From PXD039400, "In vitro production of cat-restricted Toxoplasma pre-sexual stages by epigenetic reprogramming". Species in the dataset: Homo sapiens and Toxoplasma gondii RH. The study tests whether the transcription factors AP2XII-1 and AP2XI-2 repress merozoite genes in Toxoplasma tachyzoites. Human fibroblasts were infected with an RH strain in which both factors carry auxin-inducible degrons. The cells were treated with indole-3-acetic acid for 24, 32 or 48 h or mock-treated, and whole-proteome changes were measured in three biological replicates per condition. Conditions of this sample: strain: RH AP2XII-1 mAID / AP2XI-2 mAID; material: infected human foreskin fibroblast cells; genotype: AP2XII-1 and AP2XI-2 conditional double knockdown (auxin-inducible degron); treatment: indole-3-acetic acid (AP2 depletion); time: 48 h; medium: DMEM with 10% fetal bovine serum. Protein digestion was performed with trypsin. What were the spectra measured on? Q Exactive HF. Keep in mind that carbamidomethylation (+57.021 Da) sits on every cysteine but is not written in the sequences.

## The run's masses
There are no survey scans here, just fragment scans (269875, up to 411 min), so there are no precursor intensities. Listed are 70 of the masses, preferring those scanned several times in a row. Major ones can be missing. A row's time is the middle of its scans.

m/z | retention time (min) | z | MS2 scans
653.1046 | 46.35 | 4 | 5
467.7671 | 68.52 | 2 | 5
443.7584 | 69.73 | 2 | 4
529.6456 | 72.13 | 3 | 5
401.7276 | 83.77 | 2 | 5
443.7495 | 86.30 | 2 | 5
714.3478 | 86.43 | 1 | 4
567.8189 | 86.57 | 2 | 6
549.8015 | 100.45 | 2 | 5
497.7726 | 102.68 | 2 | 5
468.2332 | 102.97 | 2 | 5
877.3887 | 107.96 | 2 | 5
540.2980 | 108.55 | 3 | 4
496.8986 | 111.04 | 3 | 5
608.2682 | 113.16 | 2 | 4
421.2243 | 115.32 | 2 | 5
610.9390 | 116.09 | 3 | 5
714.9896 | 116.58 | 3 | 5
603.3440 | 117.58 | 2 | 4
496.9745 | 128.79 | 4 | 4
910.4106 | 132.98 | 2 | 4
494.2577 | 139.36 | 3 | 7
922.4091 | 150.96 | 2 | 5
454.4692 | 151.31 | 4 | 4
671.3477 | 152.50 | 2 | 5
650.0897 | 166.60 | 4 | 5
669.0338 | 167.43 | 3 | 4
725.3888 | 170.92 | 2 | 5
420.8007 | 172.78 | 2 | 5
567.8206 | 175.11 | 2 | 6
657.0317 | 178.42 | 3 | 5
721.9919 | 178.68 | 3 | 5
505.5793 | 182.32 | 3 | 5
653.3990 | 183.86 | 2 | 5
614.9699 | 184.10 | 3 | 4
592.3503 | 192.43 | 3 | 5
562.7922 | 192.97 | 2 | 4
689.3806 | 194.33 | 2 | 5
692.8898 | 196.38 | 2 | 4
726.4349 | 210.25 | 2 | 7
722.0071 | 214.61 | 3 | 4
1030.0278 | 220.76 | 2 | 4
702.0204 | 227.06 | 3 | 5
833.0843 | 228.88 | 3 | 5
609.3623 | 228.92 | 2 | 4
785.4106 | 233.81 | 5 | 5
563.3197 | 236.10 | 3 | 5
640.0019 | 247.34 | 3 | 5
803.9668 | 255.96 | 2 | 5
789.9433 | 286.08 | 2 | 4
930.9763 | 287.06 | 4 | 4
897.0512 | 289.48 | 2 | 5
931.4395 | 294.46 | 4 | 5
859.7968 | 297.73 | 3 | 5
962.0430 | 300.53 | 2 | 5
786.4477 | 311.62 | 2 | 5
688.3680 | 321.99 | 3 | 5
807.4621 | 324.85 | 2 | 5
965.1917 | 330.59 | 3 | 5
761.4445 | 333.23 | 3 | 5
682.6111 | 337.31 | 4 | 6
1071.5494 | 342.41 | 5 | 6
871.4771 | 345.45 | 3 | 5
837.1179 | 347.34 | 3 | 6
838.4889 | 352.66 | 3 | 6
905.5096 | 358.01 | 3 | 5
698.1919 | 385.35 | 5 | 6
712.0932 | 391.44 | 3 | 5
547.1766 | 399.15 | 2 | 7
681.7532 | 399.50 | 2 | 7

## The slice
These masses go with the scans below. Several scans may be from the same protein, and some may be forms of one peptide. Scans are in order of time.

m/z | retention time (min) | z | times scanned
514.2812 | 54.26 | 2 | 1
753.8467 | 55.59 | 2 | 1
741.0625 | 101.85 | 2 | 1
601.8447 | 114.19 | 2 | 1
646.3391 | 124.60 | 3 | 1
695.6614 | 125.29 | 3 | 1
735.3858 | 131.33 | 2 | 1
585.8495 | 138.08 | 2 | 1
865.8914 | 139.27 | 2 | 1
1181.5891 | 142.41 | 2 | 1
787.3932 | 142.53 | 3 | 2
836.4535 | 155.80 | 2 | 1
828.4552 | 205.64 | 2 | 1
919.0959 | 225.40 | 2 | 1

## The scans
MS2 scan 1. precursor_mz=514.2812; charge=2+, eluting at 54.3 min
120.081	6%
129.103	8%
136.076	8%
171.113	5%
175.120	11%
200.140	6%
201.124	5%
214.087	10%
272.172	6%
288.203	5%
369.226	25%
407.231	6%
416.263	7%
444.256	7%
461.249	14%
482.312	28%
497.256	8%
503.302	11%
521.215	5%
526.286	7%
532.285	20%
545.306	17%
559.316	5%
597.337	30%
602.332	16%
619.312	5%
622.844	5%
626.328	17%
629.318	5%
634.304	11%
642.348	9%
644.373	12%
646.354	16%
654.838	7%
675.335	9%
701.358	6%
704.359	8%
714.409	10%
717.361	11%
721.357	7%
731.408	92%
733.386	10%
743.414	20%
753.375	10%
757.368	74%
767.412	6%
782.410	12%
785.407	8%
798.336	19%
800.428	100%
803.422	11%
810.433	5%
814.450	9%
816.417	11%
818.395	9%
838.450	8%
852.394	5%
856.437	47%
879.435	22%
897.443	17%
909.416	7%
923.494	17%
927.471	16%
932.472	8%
Peak identities: 175.120 = y(1), 200.140 = a(2), 272.172 = y(2), 743.414 = y(6), 800.428 = y(7)
Peptide matches:
- NLGTEQLPR 0.90
From: Microtubule-associated protein, putative (BN1205_094020, A0A0F7V453, Toxoplasma gondii)

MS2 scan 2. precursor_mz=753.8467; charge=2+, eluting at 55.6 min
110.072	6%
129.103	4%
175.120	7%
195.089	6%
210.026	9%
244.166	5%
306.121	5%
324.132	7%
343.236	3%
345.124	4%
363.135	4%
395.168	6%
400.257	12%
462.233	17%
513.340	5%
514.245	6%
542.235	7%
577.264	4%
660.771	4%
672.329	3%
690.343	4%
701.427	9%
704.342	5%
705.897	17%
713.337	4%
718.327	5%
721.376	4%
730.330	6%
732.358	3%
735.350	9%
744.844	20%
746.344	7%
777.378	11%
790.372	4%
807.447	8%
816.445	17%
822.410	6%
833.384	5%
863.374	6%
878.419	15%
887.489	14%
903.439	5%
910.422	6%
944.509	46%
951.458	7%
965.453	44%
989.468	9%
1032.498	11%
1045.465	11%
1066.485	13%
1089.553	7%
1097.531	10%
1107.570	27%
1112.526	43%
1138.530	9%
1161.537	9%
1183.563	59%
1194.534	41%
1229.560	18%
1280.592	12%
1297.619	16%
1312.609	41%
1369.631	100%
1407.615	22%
Peak identities: 110.072 = imm. H, 175.120 = y(1), 195.089 = b(2), 306.121 = b(3)-H2O, 324.132 = b(3), 395.168 = b(4), 462.233 = y(4), 514.245 = a(5), 542.235 = b(5), 577.264 = y(5), 672.329 = y(6)-H2O, 690.343 = y(6), 744.844 = precursor-H2O(2+), 777.378 = y(7), 878.419 = y(8), 965.453 = y(9), 1045.465 = b(10), 1112.526 = y(10), 1183.563 = y(11), 1312.609 = y(12), 1369.631 = y(13)
Peptide matches:
- HGEAFSTSLDATDR 0.99
From: Microtubule-associated protein, putative (BN1205_094020, A0A0F7V453, Toxoplasma gondii)

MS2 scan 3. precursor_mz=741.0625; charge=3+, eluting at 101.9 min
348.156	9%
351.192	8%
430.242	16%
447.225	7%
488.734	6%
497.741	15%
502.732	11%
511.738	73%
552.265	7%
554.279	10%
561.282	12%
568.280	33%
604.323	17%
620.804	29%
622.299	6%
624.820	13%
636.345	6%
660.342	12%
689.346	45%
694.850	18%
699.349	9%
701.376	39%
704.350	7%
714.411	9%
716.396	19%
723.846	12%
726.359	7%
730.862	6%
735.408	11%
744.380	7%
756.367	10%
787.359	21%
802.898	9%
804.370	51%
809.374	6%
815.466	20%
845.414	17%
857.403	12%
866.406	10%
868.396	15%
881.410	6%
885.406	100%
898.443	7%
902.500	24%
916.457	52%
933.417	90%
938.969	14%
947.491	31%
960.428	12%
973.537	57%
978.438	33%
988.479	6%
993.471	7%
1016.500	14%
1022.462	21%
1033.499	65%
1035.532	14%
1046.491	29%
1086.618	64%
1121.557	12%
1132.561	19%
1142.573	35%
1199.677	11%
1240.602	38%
Peak identities: 502.732 = b(9)-H2O(2+), 511.738 = b(9)(2+), 568.280 = b(10)(2+), 624.820 = b(11)(2+), 660.342 = b(12)(2+), 694.850 = b(13)-H2O(2+), 699.349 = b(6), 716.396 = y(7), 744.380 = b(14)-H2O(2+), 756.367 = b(7), 815.466 = y(8), 868.396 = b(8)-NH3, 885.406 = b(8), 902.500 = y(9), 938.969 = b(18)(2+), 973.537 = y(10), 1022.462 = b(9), 1086.618 = y(11)
Peptide matches:
- QRDEVAGEHLLASVGQEGVVK 0.99
From: Microtubule-associated protein, putative (BN1205_094020, A0A0F7V453, Toxoplasma gondii)
Likely interfering peptide: SPWSNKYDPPLEDGAMPSAR (3+, m/z 740.02): 430.242 = y(4), 561.282 = y(5), 689.346 = y(7), 804.370 = y(8), 933.417 = y(9), 978.438 = b(8), 1046.491 = y(10), 1240.602 = y(12)

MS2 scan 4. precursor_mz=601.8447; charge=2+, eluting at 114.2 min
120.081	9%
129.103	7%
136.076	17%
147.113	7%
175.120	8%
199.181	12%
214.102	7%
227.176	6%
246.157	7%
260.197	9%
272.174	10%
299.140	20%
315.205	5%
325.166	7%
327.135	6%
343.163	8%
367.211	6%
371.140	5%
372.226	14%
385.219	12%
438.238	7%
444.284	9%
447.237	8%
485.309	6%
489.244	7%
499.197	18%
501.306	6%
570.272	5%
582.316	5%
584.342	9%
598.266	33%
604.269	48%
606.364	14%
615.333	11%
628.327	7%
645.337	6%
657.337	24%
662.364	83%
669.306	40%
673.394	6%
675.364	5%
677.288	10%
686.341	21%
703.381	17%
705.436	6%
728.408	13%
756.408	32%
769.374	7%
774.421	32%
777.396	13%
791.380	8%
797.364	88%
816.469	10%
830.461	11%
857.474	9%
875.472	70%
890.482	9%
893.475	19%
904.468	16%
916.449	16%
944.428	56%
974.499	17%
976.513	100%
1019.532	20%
Peak identities: 129.103 = y(1)-H2O, 147.113 = y(1), 199.181 = a(2), 227.176 = b(2), 315.205 = y(3), 372.226 = y(4), 438.238 = y(8)(2+), 485.309 = y(5), 703.381 = y(6), 774.421 = y(7), 875.472 = y(8), 976.513 = y(9)
Peptide matches:
- LLTTAW(diox)LGPAK 0.90
From: Microtubule-associated protein, putative (BN1205_094020, A0A0F7V453, Toxoplasma gondii)

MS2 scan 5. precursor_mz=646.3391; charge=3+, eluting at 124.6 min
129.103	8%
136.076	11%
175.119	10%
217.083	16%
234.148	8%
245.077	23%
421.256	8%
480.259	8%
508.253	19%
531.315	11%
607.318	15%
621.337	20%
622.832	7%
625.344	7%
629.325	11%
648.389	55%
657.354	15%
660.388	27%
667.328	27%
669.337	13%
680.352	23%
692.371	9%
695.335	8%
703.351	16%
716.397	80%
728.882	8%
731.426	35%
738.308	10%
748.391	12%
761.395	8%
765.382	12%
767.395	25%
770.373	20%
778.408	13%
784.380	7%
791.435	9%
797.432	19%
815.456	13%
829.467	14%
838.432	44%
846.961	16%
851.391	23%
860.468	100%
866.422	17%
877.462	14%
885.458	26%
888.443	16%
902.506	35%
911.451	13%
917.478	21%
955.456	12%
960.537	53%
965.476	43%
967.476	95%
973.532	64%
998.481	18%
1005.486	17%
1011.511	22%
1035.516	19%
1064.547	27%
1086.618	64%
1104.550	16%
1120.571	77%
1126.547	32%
Compared with scan 3, this peptide measures about 284.17 Da lighter. Recurring here: scan 3's y(7), y(8), y(9), y(10) and y(11). Moved by the same mass: that scan's b(9) to 738.308 (b(7) here).
Peak identities: 129.103 = y(1)-H2O, 217.083 = a(2), 245.077 = b(2), 531.315 = y(5), 695.335 = b(14)-NH3(2+), 716.397 = y(7), 738.308 = b(7), 797.432 = y(16)(2+), 815.456 = y(8), 846.961 = y(17)(2+), 851.391 = b(8), 885.458 = y(9)-NH3, 902.506 = y(9), 973.532 = y(10), 1035.516 = b(10), 1086.618 = y(11), 1104.550 = b(11)-H2O
Peptide matches:
- DEVAGEHLLASVGQEGVVK 0.99
From: Microtubule-associated protein, putative (BN1205_094020, A0A0F7V453, Toxoplasma gondii)

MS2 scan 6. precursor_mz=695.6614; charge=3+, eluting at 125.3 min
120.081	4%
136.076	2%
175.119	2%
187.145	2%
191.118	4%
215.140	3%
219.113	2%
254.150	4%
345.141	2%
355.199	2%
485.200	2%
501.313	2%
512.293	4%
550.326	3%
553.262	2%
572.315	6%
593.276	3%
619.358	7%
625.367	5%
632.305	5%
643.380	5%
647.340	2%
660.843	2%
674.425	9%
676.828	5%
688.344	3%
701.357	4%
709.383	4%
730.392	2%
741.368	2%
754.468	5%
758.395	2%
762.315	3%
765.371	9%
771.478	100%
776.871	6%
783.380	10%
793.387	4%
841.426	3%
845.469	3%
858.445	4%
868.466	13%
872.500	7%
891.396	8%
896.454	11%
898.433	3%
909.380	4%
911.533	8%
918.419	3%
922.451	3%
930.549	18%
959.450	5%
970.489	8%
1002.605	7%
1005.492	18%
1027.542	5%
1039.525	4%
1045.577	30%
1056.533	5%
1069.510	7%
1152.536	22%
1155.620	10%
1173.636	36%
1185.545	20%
Peak identities: 120.081 = imm. F, 191.118 = a(2), 219.113 = b(2), 355.199 = y(3)-H2O, 676.828 = y(11)(2+), 741.368 = y(6)-NH3, 758.395 = y(6), 776.871 = y(13)(2+), 1152.536 = y(9)
Peptide matches:
- AFANEAESLFSCQEKEPK 0.90
From: Microtubule-associated protein, putative (BN1205_094020, A0A0F7V453, Toxoplasma gondii)

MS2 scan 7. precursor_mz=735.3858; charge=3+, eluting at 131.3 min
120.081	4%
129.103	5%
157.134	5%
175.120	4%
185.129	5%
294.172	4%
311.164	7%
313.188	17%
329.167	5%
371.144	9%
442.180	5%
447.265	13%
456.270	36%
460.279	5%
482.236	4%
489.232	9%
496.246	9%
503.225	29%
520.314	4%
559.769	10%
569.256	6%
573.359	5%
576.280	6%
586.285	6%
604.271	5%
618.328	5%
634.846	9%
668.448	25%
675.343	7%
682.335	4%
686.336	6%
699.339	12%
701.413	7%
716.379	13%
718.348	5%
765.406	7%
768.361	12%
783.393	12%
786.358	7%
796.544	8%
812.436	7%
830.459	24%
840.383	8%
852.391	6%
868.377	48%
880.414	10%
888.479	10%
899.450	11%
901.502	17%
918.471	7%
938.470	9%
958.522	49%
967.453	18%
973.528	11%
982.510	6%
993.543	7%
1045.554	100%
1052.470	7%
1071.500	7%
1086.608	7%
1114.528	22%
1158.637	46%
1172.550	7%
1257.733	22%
Compared with scan 3, this peptide measures about 17.03 Da lighter. The peaks in common include scan 3's y(7), y(10) and y(11). Moved by the same mass, divided by the ion's charge: scan 3's b(8) to 868.377, b(9)(2+) to 503.225, b(10)(2+) to 559.769.
Peak identities: 129.103 = y(1)-H2O, 503.225 = b(9)(2+), 559.769 = b(10)(2+), 686.336 = b(13)-H2O(2+), 716.379 = y(7), 840.383 = a(8), 868.377 = b(8), 973.528 = y(10), 1086.608 = y(11)
Peptide matches:
- (pyro)-QRDEVAGEHLLASVGQEGVVK 0.90
From: Microtubule-associated protein, putative (BN1205_094020, A0A0F7V453, Toxoplasma gondii)

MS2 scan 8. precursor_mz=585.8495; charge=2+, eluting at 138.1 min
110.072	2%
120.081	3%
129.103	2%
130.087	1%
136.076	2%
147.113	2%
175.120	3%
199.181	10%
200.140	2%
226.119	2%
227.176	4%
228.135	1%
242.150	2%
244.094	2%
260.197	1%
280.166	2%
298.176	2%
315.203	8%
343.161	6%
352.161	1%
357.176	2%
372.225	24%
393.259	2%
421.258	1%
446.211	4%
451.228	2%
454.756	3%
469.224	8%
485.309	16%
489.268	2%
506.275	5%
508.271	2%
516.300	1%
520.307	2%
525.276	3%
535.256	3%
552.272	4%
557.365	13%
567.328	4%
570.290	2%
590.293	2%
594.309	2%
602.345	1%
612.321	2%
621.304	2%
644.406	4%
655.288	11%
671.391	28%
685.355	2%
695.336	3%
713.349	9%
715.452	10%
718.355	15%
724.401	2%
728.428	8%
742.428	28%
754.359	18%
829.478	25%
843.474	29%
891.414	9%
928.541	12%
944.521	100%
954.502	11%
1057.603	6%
Against scan 4, this peptide measures about 31.99 Da lighter. Shared peaks include that scan's b(2), y(1), y(3), y(4) and y(5). Shifted by that mass: that scan's y(6) to 671.391, y(7) to 742.428, y(8) to 843.474, y(9) to 944.521.
Peak identities: 129.103 = y(1)-H2O, 130.087 = y(1)-NH3, 147.113 = y(1), 199.181 = a(2), 200.140 = y(2)-H2O, 226.119 = GPA internal, 227.176 = b(2), 298.176 = y(3)-NH3, 315.203 = y(3), 372.225 = y(4), 485.309 = y(5), 520.307 = y(10)-H2O(2+), 671.391 = y(6), 742.428 = y(7), 843.474 = y(8), 944.521 = y(9), 1057.603 = y(10)
Peptide matches:
- LLTTAWLGPAK 0.99
From: Microtubule-associated protein, putative (BN1205_094020, A0A0F7V453, Toxoplasma gondii)
Likely interfering peptide: VDQIQEIVTGNPTVIK (3+, m/z 585.33): 260.197 = y(2), 343.161 = b(3), 557.365 = y(5), 713.349 = b(6), 728.428 = y(7), 829.478 = y(8)

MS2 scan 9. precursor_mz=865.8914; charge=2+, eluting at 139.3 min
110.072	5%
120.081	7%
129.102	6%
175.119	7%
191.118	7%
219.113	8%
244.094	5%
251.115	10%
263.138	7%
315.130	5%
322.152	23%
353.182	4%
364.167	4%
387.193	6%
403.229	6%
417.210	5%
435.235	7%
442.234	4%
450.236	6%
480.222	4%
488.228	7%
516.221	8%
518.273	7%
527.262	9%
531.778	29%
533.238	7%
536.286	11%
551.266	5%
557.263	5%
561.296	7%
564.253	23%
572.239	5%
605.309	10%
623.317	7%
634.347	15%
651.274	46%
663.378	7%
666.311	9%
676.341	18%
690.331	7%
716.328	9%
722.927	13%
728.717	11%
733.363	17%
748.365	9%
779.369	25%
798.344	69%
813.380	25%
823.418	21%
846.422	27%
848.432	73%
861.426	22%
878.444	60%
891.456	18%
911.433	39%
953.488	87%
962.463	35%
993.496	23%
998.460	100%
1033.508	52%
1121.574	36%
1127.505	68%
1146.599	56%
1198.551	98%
Peak identities: 120.081 = imm. F, 129.102 = y(1)-H2O, 191.118 = a(2), 219.113 = b(2), 315.130 = ANE internal, 387.193 = y(3)-NH3, 533.238 = b(5), 564.253 = y(4), 651.274 = y(5), 798.344 = y(6), 911.433 = y(7), 998.460 = y(8), 1127.505 = y(9), 1198.551 = y(10)
Peptide matches:
- AFANEAESLFSCQEK 0.99
From: Microtubule-associated protein, putative (BN1205_094020, A0A0F7V453, Toxoplasma gondii)

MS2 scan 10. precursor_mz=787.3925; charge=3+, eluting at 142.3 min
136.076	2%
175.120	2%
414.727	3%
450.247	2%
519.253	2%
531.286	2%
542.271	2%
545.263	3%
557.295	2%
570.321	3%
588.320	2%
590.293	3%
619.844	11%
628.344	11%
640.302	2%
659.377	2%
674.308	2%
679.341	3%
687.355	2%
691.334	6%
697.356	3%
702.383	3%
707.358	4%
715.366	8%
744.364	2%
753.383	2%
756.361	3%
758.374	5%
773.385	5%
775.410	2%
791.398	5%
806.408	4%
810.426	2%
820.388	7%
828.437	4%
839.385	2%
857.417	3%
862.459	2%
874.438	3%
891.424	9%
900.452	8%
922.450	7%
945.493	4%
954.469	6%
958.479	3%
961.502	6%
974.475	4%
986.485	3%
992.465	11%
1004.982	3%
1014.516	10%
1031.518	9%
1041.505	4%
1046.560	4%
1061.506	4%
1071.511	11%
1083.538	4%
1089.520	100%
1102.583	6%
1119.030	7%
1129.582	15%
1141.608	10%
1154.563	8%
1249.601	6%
Peak identities: 175.120 = y(1), 519.253 = y(5), 545.263 = y(11)(2+), 557.295 = b(6), 590.293 = y(6), 674.308 = y(7)-NH3, 691.334 = y(7), 697.356 = b(8)-H2O, 715.366 = b(8), 820.388 = y(8), 891.424 = y(9), 992.465 = y(10), 1014.516 = b(11), 1071.511 = y(11)-H2O, 1083.538 = b(12)-H2O, 1089.520 = y(11), 1154.563 = b(13)-H2O
Peptide matches:
- PASTSLSALADSAVPTAETAGEASR 0.99
From: Microtubule-associated protein, putative (BN1205_094020, A0A0F7V453, Toxoplasma gondii)

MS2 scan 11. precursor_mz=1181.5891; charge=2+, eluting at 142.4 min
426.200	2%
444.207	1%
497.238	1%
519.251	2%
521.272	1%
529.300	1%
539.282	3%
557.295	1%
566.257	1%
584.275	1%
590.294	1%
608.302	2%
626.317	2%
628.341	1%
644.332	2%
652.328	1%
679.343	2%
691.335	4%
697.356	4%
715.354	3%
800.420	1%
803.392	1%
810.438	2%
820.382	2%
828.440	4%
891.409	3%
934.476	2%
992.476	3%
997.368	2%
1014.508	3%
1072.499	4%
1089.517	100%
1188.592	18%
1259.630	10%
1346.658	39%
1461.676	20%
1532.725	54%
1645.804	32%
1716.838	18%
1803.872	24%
Peak identities: 426.200 = b(5)-H2O, 444.207 = b(5), 519.251 = y(5), 529.300 = a(6), 539.282 = b(6)-H2O, 557.295 = b(6), 590.294 = y(6), 626.317 = b(7)-H2O, 644.332 = b(7), 691.335 = y(7), 697.356 = b(8)-H2O, 715.354 = b(8), 810.438 = b(9)-H2O, 820.382 = y(8), 828.440 = b(9), 891.409 = y(9), 992.476 = y(10), 1014.508 = b(11), 1072.499 = y(11)-NH3, 1089.517 = y(11), 1188.592 = y(12), 1259.630 = y(13), 1346.658 = y(14), 1461.676 = y(15), 1532.725 = y(16), 1645.804 = y(17), 1716.838 = y(18), 1803.872 = y(19)
Peptide matches:
- PASTSLSALADSAVPTAETAGEASR at M+2 0.98
From: Microtubule-associated protein, putative (BN1205_094020, A0A0F7V453, Toxoplasma gondii)

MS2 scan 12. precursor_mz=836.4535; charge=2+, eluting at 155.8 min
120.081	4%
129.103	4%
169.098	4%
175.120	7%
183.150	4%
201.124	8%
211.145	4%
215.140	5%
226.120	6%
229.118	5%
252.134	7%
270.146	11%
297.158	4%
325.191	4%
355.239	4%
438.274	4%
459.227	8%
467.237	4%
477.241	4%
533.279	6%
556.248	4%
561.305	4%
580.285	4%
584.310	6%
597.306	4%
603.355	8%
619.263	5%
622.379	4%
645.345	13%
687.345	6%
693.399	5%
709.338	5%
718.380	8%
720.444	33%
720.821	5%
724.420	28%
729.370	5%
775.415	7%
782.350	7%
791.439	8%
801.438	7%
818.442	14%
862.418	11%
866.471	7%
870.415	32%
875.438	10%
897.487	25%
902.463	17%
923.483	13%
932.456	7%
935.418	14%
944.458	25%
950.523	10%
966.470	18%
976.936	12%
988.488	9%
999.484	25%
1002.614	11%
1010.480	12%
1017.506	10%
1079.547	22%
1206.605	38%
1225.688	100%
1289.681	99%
Peak identities: 129.103 = y(1)-H2O, 169.098 = b(2), 252.134 = b(3)-H2O, 270.146 = b(3), 603.355 = y(6), 645.345 = y(12)(2+), 687.345 = PLLTM(ox)D internal, 718.380 = y(7), 902.463 = y(9)-CH4SO, 966.470 = y(9), 1079.547 = y(10), 1225.688 = y(12)-CH4SO, 1289.681 = y(12)
Peptide matches:
- APTLPLLTM(ox)DVQGATK 0.90
From: Microtubule-associated protein, putative (BN1205_094020, A0A0F7V453, Toxoplasma gondii)

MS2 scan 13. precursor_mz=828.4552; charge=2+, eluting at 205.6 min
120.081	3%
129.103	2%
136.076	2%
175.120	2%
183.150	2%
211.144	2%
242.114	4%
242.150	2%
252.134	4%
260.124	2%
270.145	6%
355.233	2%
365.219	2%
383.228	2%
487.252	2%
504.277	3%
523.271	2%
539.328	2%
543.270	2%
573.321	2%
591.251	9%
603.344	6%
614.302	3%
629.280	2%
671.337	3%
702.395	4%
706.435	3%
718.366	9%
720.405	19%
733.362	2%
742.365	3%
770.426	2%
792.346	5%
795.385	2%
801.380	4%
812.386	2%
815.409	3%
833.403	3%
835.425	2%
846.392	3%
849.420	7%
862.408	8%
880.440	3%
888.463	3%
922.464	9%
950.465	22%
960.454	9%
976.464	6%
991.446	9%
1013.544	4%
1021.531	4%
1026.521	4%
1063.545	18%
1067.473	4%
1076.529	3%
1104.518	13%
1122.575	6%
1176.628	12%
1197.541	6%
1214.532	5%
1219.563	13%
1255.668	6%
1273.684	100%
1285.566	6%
Against scan 12, this peptide measures about 16.00 Da lighter. The peaks in common include that scan's b(3), y(6) and y(7). Shifted by that mass: that scan's y(9) to 950.465, y(10) to 1063.545, y(12) to 1273.684.
Peak identities: 129.103 = y(1)-H2O, 183.150 = LP-CO internal, 211.144 = LP internal, 242.150 = a(3), 252.134 = b(3)-H2O, 270.145 = b(3), 355.233 = a(4), 365.219 = b(4)-H2O, 383.228 = b(4), 487.252 = y(5)-NH3, 504.277 = y(5), 523.271 = y(10)-H2O(2+), 603.344 = y(6), 718.366 = y(7), 849.420 = y(8), 950.465 = y(9), 1063.545 = y(10), 1176.628 = y(11), 1255.668 = y(12)-H2O, 1273.684 = y(12)
Peptide matches:
- APTLPLLTMDVQGATK 0.99
From: Microtubule-associated protein, putative (BN1205_094020, A0A0F7V453, Toxoplasma gondii)

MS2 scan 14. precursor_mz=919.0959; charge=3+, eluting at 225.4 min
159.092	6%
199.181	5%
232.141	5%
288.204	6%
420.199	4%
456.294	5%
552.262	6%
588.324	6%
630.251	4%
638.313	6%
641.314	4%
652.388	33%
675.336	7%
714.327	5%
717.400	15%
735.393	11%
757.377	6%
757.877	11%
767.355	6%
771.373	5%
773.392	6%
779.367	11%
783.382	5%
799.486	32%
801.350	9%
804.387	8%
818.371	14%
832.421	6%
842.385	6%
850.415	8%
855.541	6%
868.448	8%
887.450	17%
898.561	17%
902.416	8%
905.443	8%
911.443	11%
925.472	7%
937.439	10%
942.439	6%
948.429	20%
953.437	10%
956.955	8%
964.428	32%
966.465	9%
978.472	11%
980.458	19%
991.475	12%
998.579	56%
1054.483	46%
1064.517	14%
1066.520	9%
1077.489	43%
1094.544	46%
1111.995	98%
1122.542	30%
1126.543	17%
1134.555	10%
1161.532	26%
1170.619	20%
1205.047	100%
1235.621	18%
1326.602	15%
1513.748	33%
Peak identities: 159.092 = imm. W, 199.181 = a(2), 588.324 = y(5), 717.400 = y(6)-H2O, 735.393 = y(6), 757.377 = y(13)(2+), 757.877 = y(13)(2+) isotope, 832.421 = y(7)-H2O, 842.385 = b(7), 850.415 = y(7), 980.458 = y(8)-NH3, 1054.483 = b(9), 1094.544 = y(9), 1513.748 = y(13)
Peptide matches:
- LLEQQDDPDWPGHQPFDFLVDNK at M+2 0.35
- LLEQ(deam)QDDPDWPGHQPFDFLVDNK at M+1 0.10
- LLEQQ(deam)DDPDWPGHQPFDFLVDNK at M+1 0.10
From: Microtubule-associated protein, putative (BN1205_094020, A0A0F7V453, Toxoplasma gondii), if the peptide is right

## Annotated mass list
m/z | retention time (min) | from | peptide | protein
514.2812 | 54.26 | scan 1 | NLGTEQLPR | Microtubule-associated protein, putative (A0A0F7V453)
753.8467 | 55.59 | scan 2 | HGEAFSTSLDATDR | Microtubule-associated protein, putative (A0A0F7V453)
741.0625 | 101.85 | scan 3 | QRDEVAGEHLLASVGQEGVVK | Microtubule-associated protein, putative (A0A0F7V453)
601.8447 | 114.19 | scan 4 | LLTTAW(diox)LGPAK | Microtubule-associated protein, putative (A0A0F7V453)
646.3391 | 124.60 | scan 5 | DEVAGEHLLASVGQEGVVK | Microtubule-associated protein, putative (A0A0F7V453)
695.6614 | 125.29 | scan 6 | AFANEAESLFSCQEKEPK | Microtubule-associated protein, putative (A0A0F7V453)
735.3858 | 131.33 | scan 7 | (pyro)-QRDEVAGEHLLASVGQEGVVK | Microtubule-associated protein, putative (A0A0F7V453)
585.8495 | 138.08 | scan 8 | LLTTAWLGPAK | Microtubule-associated protein, putative (A0A0F7V453)
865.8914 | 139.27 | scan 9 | AFANEAESLFSCQEK | Microtubule-associated protein, putative (A0A0F7V453)
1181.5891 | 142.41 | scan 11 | PASTSLSALADSAVPTAETAGEASR at M+2 | Microtubule-associated protein, putative (A0A0F7V453)
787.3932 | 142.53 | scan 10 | PASTSLSALADSAVPTAETAGEASR | Microtubule-associated protein, putative (A0A0F7V453)
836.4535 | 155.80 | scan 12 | APTLPLLTM(ox)DVQGATK | Microtubule-associated protein, putative (A0A0F7V453)
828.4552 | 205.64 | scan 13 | APTLPLLTMDVQGATK | Microtubule-associated protein, putative (A0A0F7V453)
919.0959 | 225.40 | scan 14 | LLEQQDDPDWPGHQPFDFLVDNK at M+2 (only a guess) | Microtubule-associated protein, putative (A0A0F7V453), if the peptide is right

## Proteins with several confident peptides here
- Scans 1, 2, 3, 4, 5, 6, 7, 8, 9, 10, 11, 12 and 13: 9 peptides of Microtubule-associated protein, putative (BN1205_094020, A0A0F7V453, Toxoplasma gondii). These scans cover residues 2-40, 139-147, 356-373, 511-531, 537-552 and 567-577 of its 602 residues. Scan 14 may belong here too.